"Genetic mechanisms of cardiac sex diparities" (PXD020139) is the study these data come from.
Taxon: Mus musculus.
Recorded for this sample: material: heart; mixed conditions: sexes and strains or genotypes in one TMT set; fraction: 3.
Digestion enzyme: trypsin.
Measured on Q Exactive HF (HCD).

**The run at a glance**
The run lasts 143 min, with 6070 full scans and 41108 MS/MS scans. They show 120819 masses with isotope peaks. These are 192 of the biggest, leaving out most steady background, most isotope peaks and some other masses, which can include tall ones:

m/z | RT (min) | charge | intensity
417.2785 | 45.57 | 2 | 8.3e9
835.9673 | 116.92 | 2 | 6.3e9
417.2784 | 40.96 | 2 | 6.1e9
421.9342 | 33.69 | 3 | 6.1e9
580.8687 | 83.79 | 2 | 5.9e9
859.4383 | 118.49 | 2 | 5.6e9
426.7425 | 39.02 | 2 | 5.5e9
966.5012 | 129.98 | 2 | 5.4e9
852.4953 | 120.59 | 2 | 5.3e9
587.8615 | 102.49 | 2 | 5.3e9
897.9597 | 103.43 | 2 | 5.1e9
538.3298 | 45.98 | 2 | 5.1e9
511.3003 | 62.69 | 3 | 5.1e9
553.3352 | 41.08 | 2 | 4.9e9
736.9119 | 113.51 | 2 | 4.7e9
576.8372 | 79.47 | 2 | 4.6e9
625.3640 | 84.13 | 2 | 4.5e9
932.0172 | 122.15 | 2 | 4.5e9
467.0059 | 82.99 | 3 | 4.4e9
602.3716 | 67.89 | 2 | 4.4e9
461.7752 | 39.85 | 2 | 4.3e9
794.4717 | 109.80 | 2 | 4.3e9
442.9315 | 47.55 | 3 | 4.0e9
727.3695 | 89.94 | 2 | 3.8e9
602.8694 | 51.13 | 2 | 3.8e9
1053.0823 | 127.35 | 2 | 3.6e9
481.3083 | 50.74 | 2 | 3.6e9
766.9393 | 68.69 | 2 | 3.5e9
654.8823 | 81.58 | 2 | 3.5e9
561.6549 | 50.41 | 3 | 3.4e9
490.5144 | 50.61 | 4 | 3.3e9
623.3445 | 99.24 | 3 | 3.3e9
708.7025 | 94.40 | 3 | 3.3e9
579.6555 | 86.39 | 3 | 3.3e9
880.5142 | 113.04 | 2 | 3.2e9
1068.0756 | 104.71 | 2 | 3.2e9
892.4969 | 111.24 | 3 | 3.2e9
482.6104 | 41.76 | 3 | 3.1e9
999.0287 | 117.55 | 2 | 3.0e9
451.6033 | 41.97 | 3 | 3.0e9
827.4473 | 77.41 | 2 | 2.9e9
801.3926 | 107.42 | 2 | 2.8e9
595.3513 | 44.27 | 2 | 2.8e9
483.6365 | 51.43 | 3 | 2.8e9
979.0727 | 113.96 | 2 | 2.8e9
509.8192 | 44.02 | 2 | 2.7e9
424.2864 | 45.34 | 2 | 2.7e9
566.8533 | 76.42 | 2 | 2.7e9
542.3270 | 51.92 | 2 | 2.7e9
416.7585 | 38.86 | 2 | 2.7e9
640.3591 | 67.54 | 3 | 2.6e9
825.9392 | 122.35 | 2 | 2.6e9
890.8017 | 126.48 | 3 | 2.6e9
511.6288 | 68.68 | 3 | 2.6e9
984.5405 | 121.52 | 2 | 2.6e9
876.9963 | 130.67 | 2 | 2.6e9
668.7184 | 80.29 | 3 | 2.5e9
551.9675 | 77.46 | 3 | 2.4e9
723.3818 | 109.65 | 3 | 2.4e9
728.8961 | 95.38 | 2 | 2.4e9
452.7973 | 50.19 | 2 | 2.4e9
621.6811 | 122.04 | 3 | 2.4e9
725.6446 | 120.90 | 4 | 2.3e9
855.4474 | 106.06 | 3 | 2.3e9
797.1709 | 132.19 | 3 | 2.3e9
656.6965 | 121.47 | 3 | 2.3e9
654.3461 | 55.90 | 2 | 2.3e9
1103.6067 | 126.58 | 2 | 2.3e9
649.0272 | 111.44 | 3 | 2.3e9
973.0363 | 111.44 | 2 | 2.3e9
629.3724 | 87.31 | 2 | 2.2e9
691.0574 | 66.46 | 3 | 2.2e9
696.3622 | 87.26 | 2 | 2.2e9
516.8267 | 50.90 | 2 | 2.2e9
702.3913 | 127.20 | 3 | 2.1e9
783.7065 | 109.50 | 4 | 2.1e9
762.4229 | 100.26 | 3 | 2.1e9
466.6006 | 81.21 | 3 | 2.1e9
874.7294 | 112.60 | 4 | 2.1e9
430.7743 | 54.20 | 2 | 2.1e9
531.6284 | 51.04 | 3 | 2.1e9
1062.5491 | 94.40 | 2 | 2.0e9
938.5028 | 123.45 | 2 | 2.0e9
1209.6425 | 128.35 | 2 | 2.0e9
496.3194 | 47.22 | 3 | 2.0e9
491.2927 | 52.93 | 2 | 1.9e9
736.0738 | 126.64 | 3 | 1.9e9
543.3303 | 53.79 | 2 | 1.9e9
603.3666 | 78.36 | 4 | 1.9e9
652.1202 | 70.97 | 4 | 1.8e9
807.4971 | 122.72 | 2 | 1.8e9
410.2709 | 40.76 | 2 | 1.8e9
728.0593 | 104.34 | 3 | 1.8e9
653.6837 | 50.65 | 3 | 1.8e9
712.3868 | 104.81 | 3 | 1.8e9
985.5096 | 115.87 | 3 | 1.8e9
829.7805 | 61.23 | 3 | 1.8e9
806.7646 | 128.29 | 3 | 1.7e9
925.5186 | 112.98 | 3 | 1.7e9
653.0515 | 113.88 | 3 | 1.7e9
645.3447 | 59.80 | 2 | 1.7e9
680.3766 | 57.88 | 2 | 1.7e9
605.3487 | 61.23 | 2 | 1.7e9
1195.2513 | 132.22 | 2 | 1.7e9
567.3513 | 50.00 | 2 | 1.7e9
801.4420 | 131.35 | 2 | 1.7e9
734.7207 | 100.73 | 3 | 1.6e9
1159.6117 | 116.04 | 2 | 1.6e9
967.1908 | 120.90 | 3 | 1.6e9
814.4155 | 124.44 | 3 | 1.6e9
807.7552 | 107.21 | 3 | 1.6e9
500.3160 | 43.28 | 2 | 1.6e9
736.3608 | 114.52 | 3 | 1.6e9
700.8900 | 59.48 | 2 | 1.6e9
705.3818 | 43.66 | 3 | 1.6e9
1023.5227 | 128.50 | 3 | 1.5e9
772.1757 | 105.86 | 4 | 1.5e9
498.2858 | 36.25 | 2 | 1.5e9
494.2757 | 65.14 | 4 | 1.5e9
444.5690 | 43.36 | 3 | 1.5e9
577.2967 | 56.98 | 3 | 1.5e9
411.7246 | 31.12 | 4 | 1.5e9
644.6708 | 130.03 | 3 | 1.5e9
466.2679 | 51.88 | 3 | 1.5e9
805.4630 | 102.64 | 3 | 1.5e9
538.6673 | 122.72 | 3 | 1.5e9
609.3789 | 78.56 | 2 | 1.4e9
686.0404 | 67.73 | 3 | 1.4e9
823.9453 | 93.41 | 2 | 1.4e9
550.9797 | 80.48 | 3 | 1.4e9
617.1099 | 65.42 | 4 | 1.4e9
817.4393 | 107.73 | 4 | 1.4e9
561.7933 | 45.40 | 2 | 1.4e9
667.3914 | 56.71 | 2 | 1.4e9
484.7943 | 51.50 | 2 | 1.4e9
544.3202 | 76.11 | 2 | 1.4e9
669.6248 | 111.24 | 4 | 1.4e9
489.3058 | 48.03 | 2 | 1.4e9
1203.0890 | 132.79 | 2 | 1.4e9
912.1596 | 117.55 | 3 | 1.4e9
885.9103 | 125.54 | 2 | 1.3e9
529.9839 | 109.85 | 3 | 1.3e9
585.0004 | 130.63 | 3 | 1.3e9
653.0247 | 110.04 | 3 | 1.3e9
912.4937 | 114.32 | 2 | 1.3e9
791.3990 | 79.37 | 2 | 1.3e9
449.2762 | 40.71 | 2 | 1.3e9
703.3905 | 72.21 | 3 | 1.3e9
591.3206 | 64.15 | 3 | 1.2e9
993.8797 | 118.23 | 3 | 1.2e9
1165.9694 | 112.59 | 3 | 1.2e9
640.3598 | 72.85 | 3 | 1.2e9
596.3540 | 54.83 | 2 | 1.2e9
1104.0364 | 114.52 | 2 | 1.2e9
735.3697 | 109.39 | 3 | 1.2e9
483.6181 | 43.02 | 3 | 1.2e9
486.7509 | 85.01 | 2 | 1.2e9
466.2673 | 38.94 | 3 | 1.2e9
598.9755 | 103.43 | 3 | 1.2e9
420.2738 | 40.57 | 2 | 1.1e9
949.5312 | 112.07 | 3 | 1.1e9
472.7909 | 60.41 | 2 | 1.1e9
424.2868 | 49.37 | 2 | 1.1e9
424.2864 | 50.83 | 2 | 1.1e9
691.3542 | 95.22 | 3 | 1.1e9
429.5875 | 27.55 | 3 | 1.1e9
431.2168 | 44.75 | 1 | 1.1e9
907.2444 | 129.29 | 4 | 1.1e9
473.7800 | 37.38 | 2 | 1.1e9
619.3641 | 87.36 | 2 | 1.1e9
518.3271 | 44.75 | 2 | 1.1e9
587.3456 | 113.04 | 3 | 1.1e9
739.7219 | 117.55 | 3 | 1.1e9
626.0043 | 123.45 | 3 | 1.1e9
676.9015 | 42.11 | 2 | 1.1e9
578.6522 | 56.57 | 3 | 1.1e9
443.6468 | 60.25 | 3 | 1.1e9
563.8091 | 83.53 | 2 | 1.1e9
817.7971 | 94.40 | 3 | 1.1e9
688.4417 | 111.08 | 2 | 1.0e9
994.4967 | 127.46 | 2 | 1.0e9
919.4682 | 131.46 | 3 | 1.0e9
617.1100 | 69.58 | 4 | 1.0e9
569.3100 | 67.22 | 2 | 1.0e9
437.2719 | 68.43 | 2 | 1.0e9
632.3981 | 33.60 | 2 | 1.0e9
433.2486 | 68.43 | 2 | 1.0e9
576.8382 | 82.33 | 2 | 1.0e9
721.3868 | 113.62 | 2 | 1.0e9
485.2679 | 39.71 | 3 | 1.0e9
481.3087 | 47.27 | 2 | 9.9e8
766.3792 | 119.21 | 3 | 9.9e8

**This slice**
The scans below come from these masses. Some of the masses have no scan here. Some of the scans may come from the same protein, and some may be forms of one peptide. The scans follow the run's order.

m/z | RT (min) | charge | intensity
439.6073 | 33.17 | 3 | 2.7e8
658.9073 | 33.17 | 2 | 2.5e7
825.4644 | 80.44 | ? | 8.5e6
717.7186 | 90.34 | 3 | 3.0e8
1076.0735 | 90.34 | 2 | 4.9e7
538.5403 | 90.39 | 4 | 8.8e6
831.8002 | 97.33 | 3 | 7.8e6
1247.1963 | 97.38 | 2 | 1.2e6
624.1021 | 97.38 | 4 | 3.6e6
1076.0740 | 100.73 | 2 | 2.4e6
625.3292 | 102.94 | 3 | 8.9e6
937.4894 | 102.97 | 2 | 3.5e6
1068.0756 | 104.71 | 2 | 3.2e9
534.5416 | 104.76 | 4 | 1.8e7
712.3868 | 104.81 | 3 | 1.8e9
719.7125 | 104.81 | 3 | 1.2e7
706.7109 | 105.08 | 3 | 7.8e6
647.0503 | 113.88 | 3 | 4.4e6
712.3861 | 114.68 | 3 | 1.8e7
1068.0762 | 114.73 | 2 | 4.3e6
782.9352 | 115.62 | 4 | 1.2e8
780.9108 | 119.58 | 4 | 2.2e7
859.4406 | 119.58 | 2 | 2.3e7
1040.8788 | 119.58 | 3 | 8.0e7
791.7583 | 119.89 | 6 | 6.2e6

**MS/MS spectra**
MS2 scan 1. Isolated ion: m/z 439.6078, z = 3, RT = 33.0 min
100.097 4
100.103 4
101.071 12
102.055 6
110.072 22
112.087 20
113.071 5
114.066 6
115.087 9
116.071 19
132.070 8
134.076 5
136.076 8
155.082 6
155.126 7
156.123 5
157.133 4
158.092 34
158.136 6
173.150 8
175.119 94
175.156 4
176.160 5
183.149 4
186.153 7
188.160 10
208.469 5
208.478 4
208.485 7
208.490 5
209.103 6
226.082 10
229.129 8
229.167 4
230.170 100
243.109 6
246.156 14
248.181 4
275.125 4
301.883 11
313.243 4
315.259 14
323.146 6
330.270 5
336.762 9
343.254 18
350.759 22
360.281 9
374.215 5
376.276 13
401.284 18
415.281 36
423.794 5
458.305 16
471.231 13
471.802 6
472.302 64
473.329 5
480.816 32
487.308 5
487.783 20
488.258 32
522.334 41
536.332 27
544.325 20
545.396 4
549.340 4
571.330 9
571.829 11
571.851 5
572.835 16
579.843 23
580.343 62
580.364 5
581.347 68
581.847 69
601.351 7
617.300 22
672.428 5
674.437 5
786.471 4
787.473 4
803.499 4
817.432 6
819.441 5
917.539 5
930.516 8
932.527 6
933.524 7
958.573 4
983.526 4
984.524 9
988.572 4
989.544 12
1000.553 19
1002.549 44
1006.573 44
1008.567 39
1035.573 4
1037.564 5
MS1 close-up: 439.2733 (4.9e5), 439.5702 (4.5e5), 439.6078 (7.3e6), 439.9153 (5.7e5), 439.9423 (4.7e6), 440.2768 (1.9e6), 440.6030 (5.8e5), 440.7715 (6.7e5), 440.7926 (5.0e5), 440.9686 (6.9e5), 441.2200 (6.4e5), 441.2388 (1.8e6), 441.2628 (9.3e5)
Suggested sequence: [TMT6plex]-LK[TMT6plex]ENQAR
ID confidence: firm, 99%
Protein: Myosin-6 (Myh6, Q02566)
What each peak is:
| m/z | ion |
|---|---|
| 101.07 | imm Q |
| 102.06 | imm E |
| 112.09 | imm R-NH3 |
| 158.09 | y1-NH3 |
| 175.12 | y1 |
| 229.13 | y2-NH3 |
| 230.17 | whole tag |
| 246.16 | y2 |
| 315.26 | a1 |
| 343.25 | b1 |
| 350.76 | b2^2 |
| 374.22 | y3 |
| 415.28 | b3^2 |
| 471.23 | y4-NH3 |
| 472.30 | b4^2 |
| 487.78 | y6^2 |
| 488.26 | y4 |
| 536.33 | b5^2 |
| 571.85 | b6^2 |
| 601.35 | K[TMT6plex]EN internal |
| 617.30 | y5 |

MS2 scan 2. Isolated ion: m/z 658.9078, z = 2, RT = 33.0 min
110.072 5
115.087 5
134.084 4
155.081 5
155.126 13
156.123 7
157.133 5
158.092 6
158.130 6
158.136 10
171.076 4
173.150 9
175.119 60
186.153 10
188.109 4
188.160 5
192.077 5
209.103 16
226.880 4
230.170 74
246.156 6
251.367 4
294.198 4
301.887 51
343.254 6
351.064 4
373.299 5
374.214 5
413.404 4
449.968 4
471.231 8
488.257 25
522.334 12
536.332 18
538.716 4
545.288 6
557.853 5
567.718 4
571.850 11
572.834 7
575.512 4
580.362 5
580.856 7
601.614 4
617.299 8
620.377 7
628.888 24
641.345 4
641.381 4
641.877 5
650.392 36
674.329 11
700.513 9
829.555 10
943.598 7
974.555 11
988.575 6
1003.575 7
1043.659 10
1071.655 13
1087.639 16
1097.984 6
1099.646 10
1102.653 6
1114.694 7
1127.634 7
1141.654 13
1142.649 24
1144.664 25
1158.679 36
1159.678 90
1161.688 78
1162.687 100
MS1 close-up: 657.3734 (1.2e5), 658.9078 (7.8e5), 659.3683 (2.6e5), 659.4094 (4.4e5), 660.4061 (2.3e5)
Same neutral mass as scan 1, in a different charge state and at about the same time. The peaks in common include that scan's b1, b5^2, b6^2, y1, y2, y3, y4 and y5.
Suggested sequence: [TMT6plex]-LK[TMT6plex]ENQAR
ID confidence: firm, 99%
Protein: Myosin-6 (Myh6, Q02566)
What each peak is:
| m/z | ion |
|---|---|
| 158.09 | y1-NH3 |
| 175.12 | y1 |
| 230.17 | whole tag |
| 246.16 | y2 |
| 343.25 | b1 |
| 374.21 | y3 |
| 471.23 | y4-NH3 |
| 488.26 | y4 |
| 536.33 | b5^2 |
| 571.85 | b6^2 |
| 617.30 | y5 |
| 650.39 | parent-NH3^2 |
| 700.51 | b2 |
| 829.56 | b3 |
| 943.60 | b4 |
| 974.56 | y6 |
| 1043.66 | a5 |
| 1071.66 | b5 |

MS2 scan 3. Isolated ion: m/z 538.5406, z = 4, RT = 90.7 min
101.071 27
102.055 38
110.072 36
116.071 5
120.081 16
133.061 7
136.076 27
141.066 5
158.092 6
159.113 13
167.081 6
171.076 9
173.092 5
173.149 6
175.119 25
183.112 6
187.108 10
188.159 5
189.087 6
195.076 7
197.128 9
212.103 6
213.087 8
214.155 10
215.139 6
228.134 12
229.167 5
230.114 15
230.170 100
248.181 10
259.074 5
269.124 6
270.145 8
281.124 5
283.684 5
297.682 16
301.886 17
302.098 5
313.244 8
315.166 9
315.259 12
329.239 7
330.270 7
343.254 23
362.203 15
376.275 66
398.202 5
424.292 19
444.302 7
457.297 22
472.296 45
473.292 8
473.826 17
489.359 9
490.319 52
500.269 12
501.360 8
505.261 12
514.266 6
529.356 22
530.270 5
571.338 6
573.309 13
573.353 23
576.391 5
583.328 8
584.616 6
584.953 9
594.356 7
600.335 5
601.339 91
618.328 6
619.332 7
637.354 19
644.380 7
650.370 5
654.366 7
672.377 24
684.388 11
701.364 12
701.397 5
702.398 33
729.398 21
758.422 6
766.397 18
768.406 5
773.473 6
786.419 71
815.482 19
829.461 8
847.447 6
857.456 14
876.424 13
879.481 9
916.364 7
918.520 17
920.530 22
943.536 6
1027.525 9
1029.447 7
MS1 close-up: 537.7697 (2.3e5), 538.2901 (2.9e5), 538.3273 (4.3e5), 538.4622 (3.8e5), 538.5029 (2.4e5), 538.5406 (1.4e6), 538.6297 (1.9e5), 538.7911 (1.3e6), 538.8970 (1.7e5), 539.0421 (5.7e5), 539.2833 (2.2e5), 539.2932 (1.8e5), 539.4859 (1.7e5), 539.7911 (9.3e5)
Suggested sequence: [TMT6plex]-LEEAGGATSVQIEM[Oxidation]NK[TMT6plex]
ID confidence: firm, 99%
Protein: Myosin-6 (Myh6, Q02566) (or a close relative)
What each peak is:
| m/z | ion |
|---|---|
| 101.07 | imm Q |
| 102.06 | imm E |
| 212.10 | GAT-H2O internal |
| 230.11 | GAT internal |
| 230.17 | whole tag |
| 315.17 | SVQ internal |
| 315.26 | a1 |
| 343.25 | b1 |
| 376.28 | y1 |
| 444.30 | a2 |
| 472.30 | b2 |
| 473.29 | y2-NH3 |
| 490.32 | y2 |
| 573.35 | y3-CH4SO |
| 583.33 | b3-H2O |
| 601.34 | b3 |
| 637.35 | y3 |
| 644.38 | a4 |
| 654.37 | b4-H2O |
| 672.38 | b4 |
| 702.40 | y4-CH4SO |
| 729.40 | b5 |
| 758.42 | a6 |
| 766.40 | y4 |
| 768.41 | b6-H2O |
| 786.42 | b6 |
| 815.48 | y5-CH4SO |
| 829.46 | a7 |
| 857.46 | b7 |
| 879.48 | y5 |
| 943.54 | y6-CH4SO |
| 1027.53 | b9-H2O |

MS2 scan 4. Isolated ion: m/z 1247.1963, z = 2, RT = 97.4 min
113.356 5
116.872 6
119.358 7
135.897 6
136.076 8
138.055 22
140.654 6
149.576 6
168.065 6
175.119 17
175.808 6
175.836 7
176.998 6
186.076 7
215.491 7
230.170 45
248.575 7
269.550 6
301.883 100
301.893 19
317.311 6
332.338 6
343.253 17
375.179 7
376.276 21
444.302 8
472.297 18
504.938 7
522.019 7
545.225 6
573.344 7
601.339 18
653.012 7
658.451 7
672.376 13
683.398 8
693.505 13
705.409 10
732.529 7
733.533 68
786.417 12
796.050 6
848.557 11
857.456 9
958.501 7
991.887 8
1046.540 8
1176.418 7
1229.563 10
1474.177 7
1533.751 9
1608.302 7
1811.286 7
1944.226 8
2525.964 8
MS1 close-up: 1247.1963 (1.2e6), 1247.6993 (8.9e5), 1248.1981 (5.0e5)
Against scan 3, the neutral mass is about 342.24 Da heavier. The peaks in common include that scan's b1, b2, b3, b4, b6, b7 and y1.
Suggested sequence: [TMT6plex]-LEEAGGATSVQIEMN[Deamidated]K[TMT6plex]K[TMT6plex]
ID confidence: good, 90%
Protein: Myosin-6 (Myh6, Q02566) (or a close relative)
What each peak is:
| m/z | ion |
|---|---|
| 230.17 | whole tag |
| 343.25 | b1 |
| 376.28 | y1 |
| 444.30 | a2 |
| 472.30 | b2 |
| 573.34 | a3 |
| 601.34 | b3 |
| 672.38 | b4 |
| 733.53 | y2 |
| 786.42 | b6 |
| 848.56 | y3 |
| 857.46 | b7 |
| 958.50 | b8 |

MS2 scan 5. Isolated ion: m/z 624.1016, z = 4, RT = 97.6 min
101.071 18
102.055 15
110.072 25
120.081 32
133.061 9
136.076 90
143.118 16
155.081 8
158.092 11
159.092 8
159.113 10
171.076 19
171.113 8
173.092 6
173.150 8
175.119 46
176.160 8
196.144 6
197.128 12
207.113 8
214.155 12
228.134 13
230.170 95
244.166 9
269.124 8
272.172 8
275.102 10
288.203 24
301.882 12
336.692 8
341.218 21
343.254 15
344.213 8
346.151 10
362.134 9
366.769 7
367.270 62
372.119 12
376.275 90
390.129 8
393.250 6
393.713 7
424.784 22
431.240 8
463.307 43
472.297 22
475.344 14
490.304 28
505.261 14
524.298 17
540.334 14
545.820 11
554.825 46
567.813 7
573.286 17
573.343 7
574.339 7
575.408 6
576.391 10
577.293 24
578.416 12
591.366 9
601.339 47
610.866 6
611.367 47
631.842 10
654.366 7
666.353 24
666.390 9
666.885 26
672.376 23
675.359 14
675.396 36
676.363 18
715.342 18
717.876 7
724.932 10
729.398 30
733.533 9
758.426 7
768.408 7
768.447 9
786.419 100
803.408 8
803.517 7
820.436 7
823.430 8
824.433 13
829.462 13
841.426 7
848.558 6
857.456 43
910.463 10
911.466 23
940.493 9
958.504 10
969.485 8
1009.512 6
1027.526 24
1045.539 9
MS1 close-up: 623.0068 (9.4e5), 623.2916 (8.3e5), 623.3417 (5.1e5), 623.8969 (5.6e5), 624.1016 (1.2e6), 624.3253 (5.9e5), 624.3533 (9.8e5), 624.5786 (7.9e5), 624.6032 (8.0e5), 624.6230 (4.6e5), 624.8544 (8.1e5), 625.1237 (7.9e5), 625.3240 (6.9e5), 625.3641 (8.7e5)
Same neutral mass as scan 4, in a different charge state and at about the same time. Shared peaks include that scan's b3, b4, b6, b7, b8, y1, y2 and y3.
Suggested sequence: [TMT6plex]-LEEAGGATSVQIEMN[Deamidated]K[TMT6plex]K[TMT6plex]
ID confidence: firm, 99%
Protein: Myosin-6 (Myh6, Q02566) (or a close relative)
What each peak is:
| m/z | ion |
|---|---|
| 101.07 | imm Q |
| 102.06 | imm E |
| 155.08 | AT-H2O internal |
| 173.09 | AT internal |
| 228.13 | VQ internal |
| 230.17 | whole tag |
| 341.22 | VQI internal |
| 343.25 | b1 |
| 367.27 | y2^2 |
| 376.28 | y1 |
| 424.78 | y3^2 |
| 472.30 | b2 |
| 490.30 | y4^2 |
| 545.82 | y5-H2O^2 |
| 554.83 | y5^2 |
| 573.34 | a3 |
| 601.34 | b3 |
| 611.37 | y6^2 |
| 654.37 | b4-H2O |
| 666.39 | y7-H2O^2 |
| 666.89 | y7-NH3^2 |
| 672.38 | b4 |
| 675.40 | y7^2 |
| 724.93 | y8^2 |
| 729.40 | b5 |
| 733.53 | y2 |
| 758.43 | a6 |
| 768.41 | b6-H2O |
| 768.45 | y9^2 |
| 786.42 | b6 |
| 829.46 | a7 |
| 848.56 | y3 |
| 857.46 | b7 |
| 940.49 | b8-H2O |
| 958.50 | b8 |
| 1027.53 | b9-H2O |
| 1045.54 | b9 |

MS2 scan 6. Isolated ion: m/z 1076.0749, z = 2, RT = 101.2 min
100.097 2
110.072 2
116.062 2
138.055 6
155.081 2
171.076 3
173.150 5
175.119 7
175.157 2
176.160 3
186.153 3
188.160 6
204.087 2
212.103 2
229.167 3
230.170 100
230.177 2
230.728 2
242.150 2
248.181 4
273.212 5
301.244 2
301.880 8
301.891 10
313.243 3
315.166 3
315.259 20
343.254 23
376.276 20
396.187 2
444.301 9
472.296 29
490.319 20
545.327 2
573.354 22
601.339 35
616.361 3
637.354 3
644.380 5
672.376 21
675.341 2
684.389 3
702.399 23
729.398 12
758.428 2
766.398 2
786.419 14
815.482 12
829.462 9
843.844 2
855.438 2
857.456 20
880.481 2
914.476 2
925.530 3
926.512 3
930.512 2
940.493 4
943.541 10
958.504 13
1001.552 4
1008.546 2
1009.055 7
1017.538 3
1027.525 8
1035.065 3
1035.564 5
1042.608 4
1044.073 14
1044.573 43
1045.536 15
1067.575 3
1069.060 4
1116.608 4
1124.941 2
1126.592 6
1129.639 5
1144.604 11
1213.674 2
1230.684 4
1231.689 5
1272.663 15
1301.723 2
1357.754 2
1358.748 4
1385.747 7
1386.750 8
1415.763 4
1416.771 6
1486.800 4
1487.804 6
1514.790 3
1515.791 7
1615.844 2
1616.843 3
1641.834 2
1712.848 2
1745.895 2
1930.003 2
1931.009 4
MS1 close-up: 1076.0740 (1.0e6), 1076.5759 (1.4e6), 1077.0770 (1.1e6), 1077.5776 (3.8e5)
The same neutral mass as scan 3, in a different charge state, but 10 min later. The peaks in common include that scan's b4, b5, b6, b7, y1, y2, y3 and y4.
Suggested sequence: [TMT6plex]-LEEAGGATSVQIEM[Oxidation]NK[TMT6plex]
ID confidence: firm, 99%
Protein: Myosin-6 (Myh6, Q02566) (or a close relative)
What each peak is:
| m/z | ion |
|---|---|
| 230.17 | whole tag |
| 242.15 | QI internal |
| 315.17 | SVQ internal |
| 315.26 | a1 |
| 343.25 | b1 |
| 376.28 | y1 |
| 444.30 | a2 |
| 472.30 | b2 |
| 490.32 | y2 |
| 573.35 | y3-CH4SO |
| 601.34 | b3 |
| 637.35 | y3 |
| 644.38 | a4 |
| 672.38 | b4 |
| 702.40 | y4-CH4SO |
| 729.40 | b5 |
| 758.43 | a6 |
| 766.40 | y4 |
| 786.42 | b6 |
| 815.48 | y5-CH4SO |
| 829.46 | a7 |
| 857.46 | b7 |
| 930.51 | a8 |
| 940.49 | b8-H2O |
| 943.54 | y6-CH4SO |
| 958.50 | b8 |
| 1017.54 | a9 |
| 1027.53 | b9-H2O |
| 1042.61 | y7-CH4SO |
| 1044.07 | parent-CH4SO^2 |
| 1045.54 | b9 |
| 1116.61 | a10 |
| 1126.59 | b10-H2O |
| 1129.64 | y8-CH4SO |
| 1144.60 | b10 |
| 1230.68 | y9-CH4SO |
| 1231.69 | y9-CH4SO 13C |
| 1272.66 | b11 |
| 1301.72 | y10-CH4SO |
| 1357.75 | a12 |
| 1358.75 | y11-CH4SO |
| 1385.75 | b12 |
| 1386.75 | b12 13C |
| 1415.76 | y12-CH4SO |
| 1416.77 | y12-CH4SO 13C |
| 1486.80 | a13 |
| 1487.80 | a13 13C |
| 1514.79 | b13 |
| 1615.84 | y14-CH4SO |
| 1616.84 | y14-CH4SO 13C |

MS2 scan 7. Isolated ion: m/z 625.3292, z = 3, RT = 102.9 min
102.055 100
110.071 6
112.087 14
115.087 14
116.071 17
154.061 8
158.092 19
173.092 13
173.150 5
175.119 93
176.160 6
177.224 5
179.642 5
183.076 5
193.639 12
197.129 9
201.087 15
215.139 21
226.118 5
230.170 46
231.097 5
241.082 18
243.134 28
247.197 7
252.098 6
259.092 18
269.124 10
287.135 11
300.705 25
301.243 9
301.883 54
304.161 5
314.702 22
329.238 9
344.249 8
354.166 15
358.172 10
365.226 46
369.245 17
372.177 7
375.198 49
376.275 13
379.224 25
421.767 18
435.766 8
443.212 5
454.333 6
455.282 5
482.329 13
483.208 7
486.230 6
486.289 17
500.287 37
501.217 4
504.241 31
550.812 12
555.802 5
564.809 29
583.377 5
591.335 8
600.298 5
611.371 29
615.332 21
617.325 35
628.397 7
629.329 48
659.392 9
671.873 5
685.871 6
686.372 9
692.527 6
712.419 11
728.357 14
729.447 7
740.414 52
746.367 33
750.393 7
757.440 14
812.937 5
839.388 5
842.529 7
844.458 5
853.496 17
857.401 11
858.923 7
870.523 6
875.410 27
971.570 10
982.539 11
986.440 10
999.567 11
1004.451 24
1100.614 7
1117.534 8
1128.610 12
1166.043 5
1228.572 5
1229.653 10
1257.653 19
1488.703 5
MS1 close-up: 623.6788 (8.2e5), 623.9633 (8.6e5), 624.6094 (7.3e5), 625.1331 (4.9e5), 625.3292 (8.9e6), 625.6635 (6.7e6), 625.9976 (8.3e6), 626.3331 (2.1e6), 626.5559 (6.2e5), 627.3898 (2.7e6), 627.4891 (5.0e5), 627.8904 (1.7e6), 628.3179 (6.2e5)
Suggested sequence: [TMT6plex]-RIEELEEEIEAER
ID confidence: tentative, 50%
Alternatives: [TMT6plex]-RIEELEEELEAER - tentative, 50%
Mass alone cannot separate the I and L versions.
Protein: Myosin-6 (Myh6, Q02566) (or a close relative)
What each peak is (best match):
| m/z | ion |
|---|---|
| 102.06 | imm E |
| 112.09 | imm R-NH3 |
| 158.09 | y1-NH3 |
| 173.09 | EA-CO internal |
| 175.12 | y1 |
| 183.08 | EA-H2O internal |
| 193.64 | b1^2 |
| 201.09 | EA internal |
| 215.14 | IE-CO internal |
| 230.17 | whole tag |
| 231.10 | EE-CO internal |
| 241.08 | EE-H2O internal |
| 243.13 | IE internal |
| 259.09 | EE internal |
| 287.14 | y2-NH3 |
| 304.16 | y2 |
| 314.70 | b3^2 |
| 354.17 | IEE-H2O internal |
| 358.17 | y3-NH3 |
| 372.18 | IEE internal |
| 375.20 | y3 |
| 379.22 | b4^2 |
| 435.77 | b5^2 |
| 443.21 | EIEA internal |
| 482.33 | b2-NH3 |
| 486.23 | y4-H2O |
| 500.29 | b6^2 |
| 501.22 | EELE internal |
| 504.24 | y4 |
| 555.80 | b7-H2O^2 |
| 564.81 | b7^2 |
| 600.30 | y5-NH3 |
| 611.37 | b3-NH3 |
| 617.33 | y5 |
| 628.40 | b3 |
| 629.33 | b8^2 |
| 685.87 | b9^2 |
| 686.37 | b9^2 13C |
| 728.36 | y6-H2O |
| 729.45 | a4 |
| 740.41 | b4-NH3 |
| 746.37 | y6 |
| 750.39 | b10^2 |
| 757.44 | b4 |
| 842.53 | a5 |
| 853.50 | b5-NH3 |
| 857.40 | y7-H2O |
| 870.52 | b5 |
| 875.41 | y7 |
| 971.57 | a6 |
| 982.54 | b6-NH3 |
| 986.44 | y8-H2O |
| 999.57 | b6 |
| 1004.45 | y8 |
| 1100.61 | a7 |
| 1117.53 | y9 |
| 1128.61 | b7 |
| 1228.57 | y10-H2O |
| 1229.65 | a8 |
| 1257.65 | b8 |
| 1488.70 | y12 |

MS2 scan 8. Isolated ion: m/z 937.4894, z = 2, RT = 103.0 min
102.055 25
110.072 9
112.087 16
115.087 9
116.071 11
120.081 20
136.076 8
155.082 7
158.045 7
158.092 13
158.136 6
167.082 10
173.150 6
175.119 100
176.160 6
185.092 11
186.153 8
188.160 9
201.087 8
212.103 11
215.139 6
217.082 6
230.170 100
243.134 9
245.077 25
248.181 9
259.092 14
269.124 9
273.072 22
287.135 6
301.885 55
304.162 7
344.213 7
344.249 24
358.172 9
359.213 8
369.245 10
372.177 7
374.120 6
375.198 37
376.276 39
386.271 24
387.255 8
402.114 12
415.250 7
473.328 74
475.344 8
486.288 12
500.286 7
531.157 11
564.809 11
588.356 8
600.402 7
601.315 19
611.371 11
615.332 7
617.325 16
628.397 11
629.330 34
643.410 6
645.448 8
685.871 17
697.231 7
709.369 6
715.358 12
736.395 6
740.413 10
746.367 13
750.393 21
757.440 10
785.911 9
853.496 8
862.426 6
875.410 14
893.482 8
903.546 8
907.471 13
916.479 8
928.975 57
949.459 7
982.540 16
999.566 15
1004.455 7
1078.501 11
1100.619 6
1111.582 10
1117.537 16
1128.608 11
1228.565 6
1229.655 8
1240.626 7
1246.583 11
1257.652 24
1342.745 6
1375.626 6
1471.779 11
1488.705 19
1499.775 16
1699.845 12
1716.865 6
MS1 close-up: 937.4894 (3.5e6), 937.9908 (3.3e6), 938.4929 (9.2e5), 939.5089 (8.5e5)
Suggested sequence: [TMT6plex]-RIEELEEEIEAER
ID confidence: tentative, 50%
Alternatives: [TMT6plex]-RIEELEEELEAER - tentative, 50%
Mass alone cannot separate the I and L versions.
Protein: Myosin-6 (Myh6, Q02566) (or a close relative)
What each peak is (best match):
| m/z | ion |
|---|---|
| 102.06 | imm E |
| 112.09 | imm R-NH3 |
| 158.09 | y1-NH3 |
| 175.12 | y1 |
| 201.09 | EA internal |
| 215.14 | IE-CO internal |
| 230.17 | whole tag |
| 243.13 | IE internal |
| 259.09 | EE internal |
| 287.14 | y2-NH3 |
| 304.16 | y2 |
| 358.17 | y3-NH3 |
| 372.18 | IEE internal |
| 375.20 | y3 |
| 386.27 | b1 |
| 500.29 | b6^2 |
| 564.81 | b7^2 |
| 600.40 | a3 |
| 611.37 | b3-NH3 |
| 617.33 | y5 |
| 628.40 | b3 |
| 629.33 | b8^2 |
| 685.87 | b9^2 |
| 740.41 | b4-NH3 |
| 746.37 | y6 |
| 750.39 | b10^2 |
| 757.44 | b4 |
| 785.91 | b11^2 |
| 853.50 | b5-NH3 |
| 875.41 | y7 |
| 928.98 | parent-NH3^2 |
| 982.54 | b6-NH3 |
| 999.57 | b6 |
| 1004.46 | y8 |
| 1100.62 | a7 |
| 1111.58 | b7-NH3 |
| 1117.54 | y9 |
| 1128.61 | b7 |
| 1228.57 | y10-H2O |
| 1229.66 | a8 |
| 1240.63 | b8-NH3 |
| 1246.58 | y10 |
| 1257.65 | b8 |
| 1375.63 | y11 |
| 1471.78 | a10 |
| 1488.71 | y12 |
| 1499.78 | b10 |
| 1699.85 | b12 |

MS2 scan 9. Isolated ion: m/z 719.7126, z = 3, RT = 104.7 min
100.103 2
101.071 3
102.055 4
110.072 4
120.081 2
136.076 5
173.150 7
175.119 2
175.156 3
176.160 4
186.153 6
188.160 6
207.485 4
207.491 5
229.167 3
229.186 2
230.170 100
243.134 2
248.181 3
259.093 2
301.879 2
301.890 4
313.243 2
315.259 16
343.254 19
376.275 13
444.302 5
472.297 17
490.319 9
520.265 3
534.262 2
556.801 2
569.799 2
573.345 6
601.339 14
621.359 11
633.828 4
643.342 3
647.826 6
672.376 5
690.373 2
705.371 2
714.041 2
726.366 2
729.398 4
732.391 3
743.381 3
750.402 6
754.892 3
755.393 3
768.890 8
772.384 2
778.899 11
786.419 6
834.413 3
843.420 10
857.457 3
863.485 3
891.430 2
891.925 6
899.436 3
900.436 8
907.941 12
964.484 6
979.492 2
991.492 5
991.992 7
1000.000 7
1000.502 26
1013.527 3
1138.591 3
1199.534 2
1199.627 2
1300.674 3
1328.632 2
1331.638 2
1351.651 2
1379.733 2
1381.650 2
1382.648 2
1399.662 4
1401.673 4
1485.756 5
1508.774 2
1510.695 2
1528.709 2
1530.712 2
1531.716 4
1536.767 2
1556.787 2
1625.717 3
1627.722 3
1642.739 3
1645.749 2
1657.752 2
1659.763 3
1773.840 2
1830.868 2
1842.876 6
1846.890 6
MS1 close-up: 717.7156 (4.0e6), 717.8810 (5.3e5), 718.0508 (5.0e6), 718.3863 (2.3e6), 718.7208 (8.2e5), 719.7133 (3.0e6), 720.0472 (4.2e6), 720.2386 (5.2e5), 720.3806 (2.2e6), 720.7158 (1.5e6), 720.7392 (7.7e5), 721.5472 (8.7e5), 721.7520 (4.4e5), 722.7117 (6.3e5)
Compared with scan 6, this peptide measures about 5.98 Da heavier. Shared peaks include that scan's b2, b3, b4, b5, b6, b7, y1 and y2. Shifted by that mass: that scan's y4 to 772.38.
Suggested sequence: [TMT6plex]-LEEAGGATSVQIEMNK[TMT6plex] + a sodium ion in place of a proton (+21.982 Da) (site open)
ID confidence: good, 90%
Protein: Myosin-6 (Myh6, Q02566) (or a close relative)
What each peak is:
| m/z | ion |
|---|---|
| 101.07 | imm Q |
| 102.06 | imm E |
| 230.17 | whole tag |
| 315.26 | a1 |
| 343.25 | b1 |
| 376.28 | y1 |
| 444.30 | a2 |
| 472.30 | b2 |
| 490.32 | y2 |
| 556.80 | y7^2 |
| 573.35 | a3 |
| 601.34 | b3 |
| 621.36 | y3 |
| 672.38 | b4 |
| 714.04 | parent-NH3^3 |
| 729.40 | b5 |
| 743.38 | y12^2 |
| 772.38 | y4 |
| 778.90 | y13^2 |
| 786.42 | b6 |
| 834.41 | y14-H2O^2 |
| 843.42 | y14^2 |
| 857.46 | b7 |
| 899.44 | y15-NH3^2 |
| 907.94 | y15^2 |
| 1013.53 | y6 |
| 1199.63 | y8 |
| 1300.67 | y9 |
| 1485.76 | y12 |
| 1508.77 | a13 |
| 1536.77 | b13 |
| 1556.79 | y13 |

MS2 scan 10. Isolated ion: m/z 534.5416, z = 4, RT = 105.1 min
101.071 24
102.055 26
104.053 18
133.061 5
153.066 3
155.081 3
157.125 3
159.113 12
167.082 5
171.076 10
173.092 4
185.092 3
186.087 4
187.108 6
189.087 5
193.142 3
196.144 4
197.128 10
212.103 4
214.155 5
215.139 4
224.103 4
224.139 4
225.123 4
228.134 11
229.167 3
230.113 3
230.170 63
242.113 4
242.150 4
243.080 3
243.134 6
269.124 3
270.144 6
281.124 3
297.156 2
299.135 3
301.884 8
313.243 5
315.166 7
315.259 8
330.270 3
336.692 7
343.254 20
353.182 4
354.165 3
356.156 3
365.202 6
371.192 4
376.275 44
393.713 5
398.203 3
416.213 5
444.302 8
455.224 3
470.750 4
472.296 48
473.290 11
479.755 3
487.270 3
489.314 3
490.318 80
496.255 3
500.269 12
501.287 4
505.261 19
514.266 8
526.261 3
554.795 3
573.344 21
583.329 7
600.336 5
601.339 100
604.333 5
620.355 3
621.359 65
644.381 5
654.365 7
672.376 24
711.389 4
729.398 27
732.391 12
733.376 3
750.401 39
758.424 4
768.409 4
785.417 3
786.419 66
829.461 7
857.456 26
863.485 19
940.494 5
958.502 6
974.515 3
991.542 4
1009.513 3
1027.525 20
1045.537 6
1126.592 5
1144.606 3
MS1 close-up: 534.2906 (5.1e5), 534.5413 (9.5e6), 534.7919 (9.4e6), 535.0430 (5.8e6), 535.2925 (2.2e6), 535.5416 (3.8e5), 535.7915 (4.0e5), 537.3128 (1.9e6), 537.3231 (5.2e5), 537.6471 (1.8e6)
Relative to scan 3, this peptide measures about 16.00 Da lighter. Shared peaks include scan 3's b2, b3, b4, b5, b6, b7, y1 and y2. Shifted by that mass: scan 3's y3 to 621.36, y4 to 750.40, y5 to 863.49.
Suggested sequence: [TMT6plex]-LEEAGGATSVQIEMNK[TMT6plex]
ID confidence: firm, 99%
Protein: Myosin-6 (Myh6, Q02566) (or a close relative)
What each peak is:
| m/z | ion |
|---|---|
| 101.07 | imm Q |
| 102.06 | imm E |
| 104.05 | imm M |
| 155.08 | AT-H2O internal |
| 159.11 | SV-CO internal |
| 171.08 | TS-H2O internal |
| 173.09 | AT internal |
| 186.09 | AGG internal |
| 187.11 | SV internal |
| 189.09 | TS internal |
| 212.10 | GAT-H2O internal |
| 214.16 | QI-CO internal |
| 215.14 | IE-CO internal |
| 225.12 | IE-H2O internal |
| 228.13 | VQ internal |
| 230.11 | GAT internal |
| 230.17 | whole tag |
| 242.15 | QI internal |
| 243.13 | IE internal |
| 297.16 | SVQ-H2O internal |
| 315.17 | SVQ internal |
| 315.26 | a1 |
| 343.25 | b1 |
| 353.18 | QIE-H2O internal |
| 371.19 | QIE internal |
| 376.28 | y1 |
| 416.21 | TSVQ internal |
| 444.30 | a2 |
| 472.30 | b2 |
| 473.29 | y2-NH3 |
| 487.27 | y6-H2O^2 |
| 490.32 | y2 |
| 573.34 | a3 |
| 583.33 | b3-H2O |
| 601.34 | b3 |
| 604.33 | y3-NH3 |
| 621.36 | y3 |
| 644.38 | a4 |
| 654.37 | b4-H2O |
| 672.38 | b4 |
| 711.39 | b5-H2O |
| 729.40 | b5 |
| 732.39 | y12^2 |
| 733.38 | y4-NH3 |
| 750.40 | y4 |
| 758.42 | a6 |
| 768.41 | b6-H2O |
| 786.42 | b6 |
| 829.46 | a7 |
| 857.46 | b7 |
| 863.49 | y5 |
| 940.49 | b8-H2O |
| 958.50 | b8 |
| 974.52 | y6-NH3 |
| 991.54 | y6 |
| 1027.53 | b9-H2O |
| 1045.54 | b9 |
| 1126.59 | b10-H2O |
| 1144.61 | b10 |

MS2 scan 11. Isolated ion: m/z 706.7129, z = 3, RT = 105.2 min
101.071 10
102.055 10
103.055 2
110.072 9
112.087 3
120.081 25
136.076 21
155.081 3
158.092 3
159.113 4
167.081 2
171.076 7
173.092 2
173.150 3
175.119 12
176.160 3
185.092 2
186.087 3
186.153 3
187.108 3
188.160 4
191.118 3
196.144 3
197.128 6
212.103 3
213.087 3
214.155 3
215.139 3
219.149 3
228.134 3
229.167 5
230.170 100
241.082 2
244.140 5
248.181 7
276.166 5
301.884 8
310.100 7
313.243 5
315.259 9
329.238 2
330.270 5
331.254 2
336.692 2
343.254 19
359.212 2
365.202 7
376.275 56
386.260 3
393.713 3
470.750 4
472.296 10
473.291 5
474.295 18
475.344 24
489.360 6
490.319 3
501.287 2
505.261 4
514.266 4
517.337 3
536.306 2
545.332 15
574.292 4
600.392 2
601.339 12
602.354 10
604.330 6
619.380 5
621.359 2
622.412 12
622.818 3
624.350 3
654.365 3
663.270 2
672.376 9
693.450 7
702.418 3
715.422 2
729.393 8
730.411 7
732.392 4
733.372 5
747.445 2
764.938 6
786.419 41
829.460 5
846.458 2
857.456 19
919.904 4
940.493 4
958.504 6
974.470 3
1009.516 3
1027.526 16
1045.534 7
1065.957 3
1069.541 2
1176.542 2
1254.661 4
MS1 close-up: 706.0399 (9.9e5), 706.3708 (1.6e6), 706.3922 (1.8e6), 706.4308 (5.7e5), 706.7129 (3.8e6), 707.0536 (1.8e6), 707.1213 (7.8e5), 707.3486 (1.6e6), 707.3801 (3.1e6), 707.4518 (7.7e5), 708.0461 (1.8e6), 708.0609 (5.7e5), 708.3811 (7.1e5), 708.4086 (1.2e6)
Suggested sequence: no reliable match

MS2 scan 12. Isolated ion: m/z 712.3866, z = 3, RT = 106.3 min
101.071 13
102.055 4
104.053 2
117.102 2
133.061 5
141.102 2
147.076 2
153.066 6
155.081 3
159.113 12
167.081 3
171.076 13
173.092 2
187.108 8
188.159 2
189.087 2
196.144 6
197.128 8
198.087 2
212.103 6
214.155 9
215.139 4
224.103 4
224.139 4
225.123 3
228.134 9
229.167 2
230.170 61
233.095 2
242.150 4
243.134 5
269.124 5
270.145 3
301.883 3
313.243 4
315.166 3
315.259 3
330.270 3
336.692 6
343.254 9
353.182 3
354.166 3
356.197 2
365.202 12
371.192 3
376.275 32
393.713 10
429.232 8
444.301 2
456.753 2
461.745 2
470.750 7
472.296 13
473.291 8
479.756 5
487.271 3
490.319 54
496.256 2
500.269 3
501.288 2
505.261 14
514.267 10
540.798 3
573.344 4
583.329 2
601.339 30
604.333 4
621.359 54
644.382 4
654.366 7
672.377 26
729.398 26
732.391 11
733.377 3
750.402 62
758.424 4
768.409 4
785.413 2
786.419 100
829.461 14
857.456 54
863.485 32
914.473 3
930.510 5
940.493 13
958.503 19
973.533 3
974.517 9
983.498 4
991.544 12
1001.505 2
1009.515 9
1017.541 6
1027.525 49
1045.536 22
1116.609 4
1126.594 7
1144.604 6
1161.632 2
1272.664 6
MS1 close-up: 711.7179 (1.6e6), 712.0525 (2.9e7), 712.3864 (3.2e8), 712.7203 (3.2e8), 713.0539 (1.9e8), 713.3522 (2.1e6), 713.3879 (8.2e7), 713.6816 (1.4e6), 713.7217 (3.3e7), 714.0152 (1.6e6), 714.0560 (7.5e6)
The same neutral mass as scan 10, at another charge. The peaks in common include scan 10's b10, y1, y2, y3, y4, y5, y6 and y12^2.
Suggested sequence: [TMT6plex]-LEEAGGATSVQIEMNK[TMT6plex]
ID confidence: firm, 99%
Protein: Myosin-6 (Myh6, Q02566) (or a close relative)
What each peak is:
| m/z | ion |
|---|---|
| 101.07 | imm Q |
| 102.06 | imm E |
| 104.05 | imm M |
| 155.08 | AT-H2O internal |
| 159.11 | SV-CO internal |
| 171.08 | TS-H2O internal |
| 173.09 | AT internal |
| 187.11 | SV internal |
| 189.09 | TS internal |
| 214.16 | QI-CO internal |
| 215.14 | IE-CO internal |
| 225.12 | IE-H2O internal |
| 228.13 | VQ internal |
| 230.17 | whole tag |
| 242.15 | QI internal |
| 243.13 | IE internal |
| 315.17 | SVQ internal |
| 315.26 | a1 |
| 343.25 | b1 |
| 353.18 | QIE-H2O internal |
| 371.19 | QIE internal |
| 376.28 | y1 |
| 444.30 | a2 |
| 472.30 | b2 |
| 473.29 | y2-NH3 |
| 487.27 | y6-H2O^2 |
| 490.32 | y2 |
| 573.34 | a3 |
| 583.33 | b3-H2O |
| 601.34 | b3 |
| 604.33 | y3-NH3 |
| 621.36 | y3 |
| 644.38 | a4 |
| 654.37 | b4-H2O |
| 672.38 | b4 |
| 729.40 | b5 |
| 732.39 | y12^2 |
| 733.38 | y4-NH3 |
| 750.40 | y4 |
| 758.42 | a6 |
| 768.41 | b6-H2O |
| 786.42 | b6 |
| 829.46 | a7 |
| 857.46 | b7 |
| 863.49 | y5 |
| 930.51 | a8 |
| 940.49 | b8-H2O |
| 958.50 | b8 |
| 973.53 | y6-H2O |
| 974.52 | y6-NH3 |
| 991.54 | y6 |
| 1017.54 | a9 |
| 1027.53 | b9-H2O |
| 1045.54 | b9 |
| 1116.61 | a10 |
| 1126.59 | b10-H2O |
| 1144.60 | b10 |
| 1272.66 | b11 |

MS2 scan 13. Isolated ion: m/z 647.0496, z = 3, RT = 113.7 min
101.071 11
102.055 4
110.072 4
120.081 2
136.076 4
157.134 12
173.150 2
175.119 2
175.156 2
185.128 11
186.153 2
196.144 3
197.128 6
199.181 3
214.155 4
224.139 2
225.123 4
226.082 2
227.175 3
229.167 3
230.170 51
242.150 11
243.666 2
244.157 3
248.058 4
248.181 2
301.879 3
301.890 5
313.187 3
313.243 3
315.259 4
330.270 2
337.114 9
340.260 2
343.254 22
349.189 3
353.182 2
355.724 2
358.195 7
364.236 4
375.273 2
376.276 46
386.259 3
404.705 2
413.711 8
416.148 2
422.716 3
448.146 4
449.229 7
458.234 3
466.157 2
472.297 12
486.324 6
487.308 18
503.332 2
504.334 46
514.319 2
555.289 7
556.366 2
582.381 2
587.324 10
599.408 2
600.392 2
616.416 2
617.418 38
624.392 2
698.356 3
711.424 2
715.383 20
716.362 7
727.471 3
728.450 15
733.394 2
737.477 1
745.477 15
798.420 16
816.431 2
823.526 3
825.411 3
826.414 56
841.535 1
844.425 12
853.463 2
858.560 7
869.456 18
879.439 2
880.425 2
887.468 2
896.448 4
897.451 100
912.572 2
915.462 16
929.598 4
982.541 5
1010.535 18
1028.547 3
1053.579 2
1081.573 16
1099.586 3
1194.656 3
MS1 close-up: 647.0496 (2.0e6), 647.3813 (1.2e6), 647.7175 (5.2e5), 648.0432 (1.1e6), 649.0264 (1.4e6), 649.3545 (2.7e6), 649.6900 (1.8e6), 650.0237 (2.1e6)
Suggested sequence: unidentified

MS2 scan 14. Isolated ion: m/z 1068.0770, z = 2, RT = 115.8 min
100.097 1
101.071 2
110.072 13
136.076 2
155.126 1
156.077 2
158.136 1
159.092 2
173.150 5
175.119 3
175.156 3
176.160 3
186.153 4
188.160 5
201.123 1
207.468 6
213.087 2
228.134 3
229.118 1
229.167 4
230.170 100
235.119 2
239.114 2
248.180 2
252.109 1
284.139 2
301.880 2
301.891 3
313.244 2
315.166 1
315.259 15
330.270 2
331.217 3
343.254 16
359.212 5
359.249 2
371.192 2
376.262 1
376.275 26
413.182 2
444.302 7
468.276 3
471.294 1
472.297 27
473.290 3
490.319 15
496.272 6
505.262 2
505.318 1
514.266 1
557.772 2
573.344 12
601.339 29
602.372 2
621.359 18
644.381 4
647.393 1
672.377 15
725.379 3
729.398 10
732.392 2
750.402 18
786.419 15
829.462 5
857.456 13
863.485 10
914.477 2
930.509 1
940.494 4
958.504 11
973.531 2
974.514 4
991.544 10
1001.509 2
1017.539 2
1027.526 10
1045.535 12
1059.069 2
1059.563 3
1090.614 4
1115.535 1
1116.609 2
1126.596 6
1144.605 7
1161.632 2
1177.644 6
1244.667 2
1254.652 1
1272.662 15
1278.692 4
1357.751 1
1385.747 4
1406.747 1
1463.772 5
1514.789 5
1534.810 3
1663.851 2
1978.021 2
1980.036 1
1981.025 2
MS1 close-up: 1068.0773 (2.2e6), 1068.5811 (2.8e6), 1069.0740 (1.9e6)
The same neutral mass as scan 12, in a different charge state, but 10 min later. Shared peaks include scan 12's b11, y1, y2, y3, y4, y5, y6 and y12^2.
Suggested sequence: [TMT6plex]-LEEAGGATSVQIEMNK[TMT6plex]
ID confidence: firm, 99%
Protein: Myosin-6 (Myh6, Q02566) (or a close relative)
What each peak is:
| m/z | ion |
|---|---|
| 101.07 | imm Q |
| 228.13 | VQ internal |
| 230.17 | whole tag |
| 315.17 | SVQ internal |
| 315.26 | a1 |
| 343.25 | b1 |
| 359.25 | y1-NH3 |
| 371.19 | QIE internal |
| 376.28 | y1 |
| 444.30 | a2 |
| 472.30 | b2 |
| 473.29 | y2-NH3 |
| 490.32 | y2 |
| 573.34 | a3 |
| 601.34 | b3 |
| 621.36 | y3 |
| 644.38 | a4 |
| 672.38 | b4 |
| 729.40 | b5 |
| 732.39 | y12^2 |
| 750.40 | y4 |
| 786.42 | b6 |
| 829.46 | a7 |
| 857.46 | b7 |
| 863.49 | y5 |
| 930.51 | a8 |
| 940.49 | b8-H2O |
| 958.50 | b8 |
| 973.53 | y6-H2O |
| 974.51 | y6-NH3 |
| 991.54 | y6 |
| 1017.54 | a9 |
| 1027.53 | b9-H2O |
| 1045.54 | b9 |
| 1059.07 | parent-H2O^2 |
| 1059.56 | parent-NH3^2 |
| 1090.61 | y7 |
| 1116.61 | a10 |
| 1126.60 | b10-H2O |
| 1144.61 | b10 |
| 1177.64 | y8 |
| 1244.67 | a11 |
| 1254.65 | b11-H2O |
| 1272.66 | b11 |
| 1278.69 | y9 |
| 1357.75 | a12 |
| 1385.75 | b12 |
| 1406.75 | y11 |
| 1463.77 | y12 |
| 1514.79 | b13 |
| 1534.81 | y13 |
| 1663.85 | y14 |

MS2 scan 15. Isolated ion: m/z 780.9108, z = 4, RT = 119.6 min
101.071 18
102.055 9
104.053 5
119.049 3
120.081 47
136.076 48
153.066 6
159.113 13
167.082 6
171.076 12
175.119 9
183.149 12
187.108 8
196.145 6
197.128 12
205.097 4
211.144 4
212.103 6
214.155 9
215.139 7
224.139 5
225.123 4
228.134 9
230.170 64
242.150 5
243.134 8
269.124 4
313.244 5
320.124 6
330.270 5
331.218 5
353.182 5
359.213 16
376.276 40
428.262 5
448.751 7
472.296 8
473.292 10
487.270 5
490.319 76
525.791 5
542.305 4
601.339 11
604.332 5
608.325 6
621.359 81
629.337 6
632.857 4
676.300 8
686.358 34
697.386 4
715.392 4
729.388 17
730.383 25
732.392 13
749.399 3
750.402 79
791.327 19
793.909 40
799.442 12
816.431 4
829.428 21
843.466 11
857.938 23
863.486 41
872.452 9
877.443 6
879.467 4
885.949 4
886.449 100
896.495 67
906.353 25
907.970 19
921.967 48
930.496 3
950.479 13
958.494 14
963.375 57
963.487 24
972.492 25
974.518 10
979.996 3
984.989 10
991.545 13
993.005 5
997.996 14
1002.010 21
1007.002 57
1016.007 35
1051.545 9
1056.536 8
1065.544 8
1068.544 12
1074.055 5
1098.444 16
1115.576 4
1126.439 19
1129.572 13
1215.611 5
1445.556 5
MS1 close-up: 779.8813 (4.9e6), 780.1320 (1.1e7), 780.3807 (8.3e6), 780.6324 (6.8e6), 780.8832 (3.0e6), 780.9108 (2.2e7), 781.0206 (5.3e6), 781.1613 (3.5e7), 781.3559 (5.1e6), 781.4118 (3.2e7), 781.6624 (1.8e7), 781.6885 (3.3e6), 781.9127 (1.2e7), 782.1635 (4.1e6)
Relative to scan 14, this peptide measures about 985.47 Da heavier. The peaks in common include that scan's y1, y2, y3, y4, y5, y6 and y12^2.
Suggested sequence: [TMT6plex]-ELEEISERLEEAGGATSVQIEMNK[TMT6plex]
ID confidence: firm, 99%
Protein: Myosin-6 (Myh6, Q02566) (or a close relative)
What each peak is:
| m/z | ion |
|---|---|
| 101.07 | imm Q |
| 102.06 | imm E |
| 104.05 | imm M |
| 159.11 | SV-CO internal |
| 187.11 | SV internal |
| 214.16 | QI-CO internal |
| 215.14 | LE-CO internal |
| 225.12 | LE-H2O internal |
| 228.13 | VQ internal |
| 230.17 | whole tag |
| 242.15 | QI internal |
| 243.13 | LE internal |
| 331.22 | a1 |
| 359.21 | b1 |
| 376.28 | y1 |
| 472.30 | b2 |
| 473.29 | y2-NH3 |
| 487.27 | y6-H2O^2 |
| 490.32 | y2 |
| 601.34 | b3 |
| 604.33 | y3-NH3 |
| 608.33 | b8^2 |
| 621.36 | y3 |
| 729.39 | b10^2 |
| 730.38 | b4 |
| 732.39 | y12^2 |
| 750.40 | y4 |
| 793.91 | b11^2 |
| 829.43 | b12^2 |
| 843.47 | b5 |
| 857.94 | b13^2 |
| 863.49 | y5 |
| 877.44 | b14-H2O^2 |
| 886.45 | b14^2 |
| 921.97 | b15^2 |
| 930.50 | b6 |
| 963.49 | b16-H2O^2 |
| 972.49 | b16^2 |
| 974.52 | y6-NH3 |
| 991.55 | y6 |
| 1007.00 | b17-H2O^2 |
| 1016.01 | b17^2 |
| 1056.54 | b18-H2O^2 |
| 1065.54 | b18^2 |
| 1129.57 | b19^2 |

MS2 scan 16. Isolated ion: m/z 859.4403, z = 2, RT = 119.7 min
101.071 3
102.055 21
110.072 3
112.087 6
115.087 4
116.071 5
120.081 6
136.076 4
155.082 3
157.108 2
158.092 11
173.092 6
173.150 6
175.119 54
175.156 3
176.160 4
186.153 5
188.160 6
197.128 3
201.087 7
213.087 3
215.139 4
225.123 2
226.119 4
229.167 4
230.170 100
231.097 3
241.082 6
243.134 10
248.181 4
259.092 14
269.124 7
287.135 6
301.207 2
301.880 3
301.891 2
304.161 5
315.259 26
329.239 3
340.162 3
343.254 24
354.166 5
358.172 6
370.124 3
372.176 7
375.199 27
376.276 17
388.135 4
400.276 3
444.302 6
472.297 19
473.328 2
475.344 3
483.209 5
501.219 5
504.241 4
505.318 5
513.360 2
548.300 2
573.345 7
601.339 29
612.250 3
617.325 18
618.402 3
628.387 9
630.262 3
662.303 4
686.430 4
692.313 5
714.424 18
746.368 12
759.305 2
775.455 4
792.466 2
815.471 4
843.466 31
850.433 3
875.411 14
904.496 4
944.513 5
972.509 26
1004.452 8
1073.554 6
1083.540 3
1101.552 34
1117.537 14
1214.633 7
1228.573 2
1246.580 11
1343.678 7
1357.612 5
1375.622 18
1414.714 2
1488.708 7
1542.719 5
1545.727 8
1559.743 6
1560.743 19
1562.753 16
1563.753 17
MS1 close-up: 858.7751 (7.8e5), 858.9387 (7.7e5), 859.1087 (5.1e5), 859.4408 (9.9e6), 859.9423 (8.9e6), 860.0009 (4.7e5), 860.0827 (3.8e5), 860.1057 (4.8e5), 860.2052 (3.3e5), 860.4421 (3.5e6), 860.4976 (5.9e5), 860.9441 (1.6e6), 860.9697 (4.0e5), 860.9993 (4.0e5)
Suggested sequence: [TMT6plex]-IEELEEEIEAER
ID confidence: tentative, 50%
Alternatives: [TMT6plex]-IEELEEELEAER - tentative, 50%
Mass alone cannot separate the I and L versions.
Protein: Myosin-6 (Myh6, Q02566) (or a close relative)
What each peak is (best match):
| m/z | ion |
|---|---|
| 102.06 | imm E |
| 112.09 | imm R-NH3 |
| 157.11 | y1-H2O |
| 158.09 | y1-NH3 |
| 173.09 | EA-CO internal |
| 175.12 | y1 |
| 201.09 | EA internal |
| 215.14 | EL-CO internal |
| 225.12 | EL-H2O internal |
| 230.17 | whole tag |
| 231.10 | EE-CO internal |
| 241.08 | EE-H2O internal |
| 243.13 | EL internal |
| 259.09 | EE internal |
| 287.14 | y2-NH3 |
| 304.16 | y2 |
| 315.26 | a1 |
| 343.25 | b1 |
| 354.17 | EEL-H2O internal |
| 358.17 | y3-NH3 |
| 370.12 | EEE-H2O internal |
| 372.18 | EEL internal |
| 375.20 | y3 |
| 388.14 | EEE internal |
| 444.30 | a2 |
| 472.30 | b2 |
| 501.22 | EELE internal |
| 504.24 | y4 |
| 573.35 | a3 |
| 601.34 | b3 |
| 617.33 | y5 |
| 686.43 | a4 |
| 714.42 | b4 |
| 746.37 | y6 |
| 815.47 | a5 |
| 843.47 | b5 |
| 850.43 | parent-H2O^2 |
| 875.41 | y7 |
| 944.51 | a6 |
| 972.51 | b6 |
| 1004.45 | y8 |
| 1073.55 | a7 |
| 1083.54 | b7-H2O |
| 1101.55 | b7 |
| 1117.54 | y9 |
| 1214.63 | b8 |
| 1228.57 | y10-H2O |
| 1246.58 | y10 |
| 1343.68 | b9 |
| 1357.61 | y11-H2O |
| 1375.62 | y11 |
| 1414.71 | b10 |

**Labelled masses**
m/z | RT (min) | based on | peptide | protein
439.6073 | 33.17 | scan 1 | [TMT6plex]-LK[TMT6plex]ENQAR | Myh6
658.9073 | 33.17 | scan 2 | [TMT6plex]-LK[TMT6plex]ENQAR | Myh6
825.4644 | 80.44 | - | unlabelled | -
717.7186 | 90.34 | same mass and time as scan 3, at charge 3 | [TMT6plex]-LEEAGGATSVQIEM[Oxidation]NK[TMT6plex] | Myh6 (or a close relative)
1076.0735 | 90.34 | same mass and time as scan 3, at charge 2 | [TMT6plex]-LEEAGGATSVQIEM[Oxidation]NK[TMT6plex] | Myh6 (or a close relative)
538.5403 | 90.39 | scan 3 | [TMT6plex]-LEEAGGATSVQIEM[Oxidation]NK[TMT6plex] | Myh6 (or a close relative)
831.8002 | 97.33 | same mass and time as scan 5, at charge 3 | [TMT6plex]-LEEAGGATSVQIEMN[Deamidated]K[TMT6plex]K[TMT6plex] | Myh6 (or a close relative)
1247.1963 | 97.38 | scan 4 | [TMT6plex]-LEEAGGATSVQIEMN[Deamidated]K[TMT6plex]K[TMT6plex] | Myh6 (or a close relative)
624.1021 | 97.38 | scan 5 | [TMT6plex]-LEEAGGATSVQIEMN[Deamidated]K[TMT6plex]K[TMT6plex] | Myh6 (or a close relative)
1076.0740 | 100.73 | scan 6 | [TMT6plex]-LEEAGGATSVQIEM[Oxidation]NK[TMT6plex] | Myh6 (or a close relative)
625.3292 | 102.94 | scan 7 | [TMT6plex]-RIEELEEEIEAER (I or L uncertain) | Myh6 (or a close relative)
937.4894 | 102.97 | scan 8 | [TMT6plex]-RIEELEEEIEAER (I or L uncertain) | Myh6 (or a close relative)
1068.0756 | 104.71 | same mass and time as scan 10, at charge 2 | [TMT6plex]-LEEAGGATSVQIEMNK[TMT6plex] | Myh6 (or a close relative)
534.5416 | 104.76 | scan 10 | [TMT6plex]-LEEAGGATSVQIEMNK[TMT6plex] | Myh6 (or a close relative)
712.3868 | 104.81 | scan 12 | [TMT6plex]-LEEAGGATSVQIEMNK[TMT6plex] | Myh6 (or a close relative)
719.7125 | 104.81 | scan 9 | [TMT6plex]-LEEAGGATSVQIEMNK[TMT6plex] with a sodium ion in place of a proton (+21.982 Da); the site is not settled | Myh6 (or a close relative)
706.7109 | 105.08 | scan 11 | unlabelled | -
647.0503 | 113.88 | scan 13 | unlabelled | -
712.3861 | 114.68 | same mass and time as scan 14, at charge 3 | [TMT6plex]-LEEAGGATSVQIEMNK[TMT6plex] | Myh6 (or a close relative)
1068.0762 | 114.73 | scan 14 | [TMT6plex]-LEEAGGATSVQIEMNK[TMT6plex] | Myh6 (or a close relative)
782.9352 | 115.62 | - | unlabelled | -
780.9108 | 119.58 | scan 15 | [TMT6plex]-ELEEISERLEEAGGATSVQIEMNK[TMT6plex] | Myh6 (or a close relative)
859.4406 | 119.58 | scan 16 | [TMT6plex]-IEELEEEIEAER (I or L uncertain) | Myh6 (or a close relative)
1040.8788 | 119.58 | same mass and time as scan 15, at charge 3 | [TMT6plex]-ELEEISERLEEAGGATSVQIEMNK[TMT6plex] | Myh6 (or a close relative)
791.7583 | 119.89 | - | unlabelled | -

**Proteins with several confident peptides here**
- Scans 1, 2, 3, 4, 5, 6, 7, 8, 9, 10, 12, 14, 15 and 16: 6 peptides of Myosin-6 (Myh6, Q02566). These scans cover residues 1110-1128 and 1144-1168 of its 1938 residues. 5 of the peptides could also come from a close relative.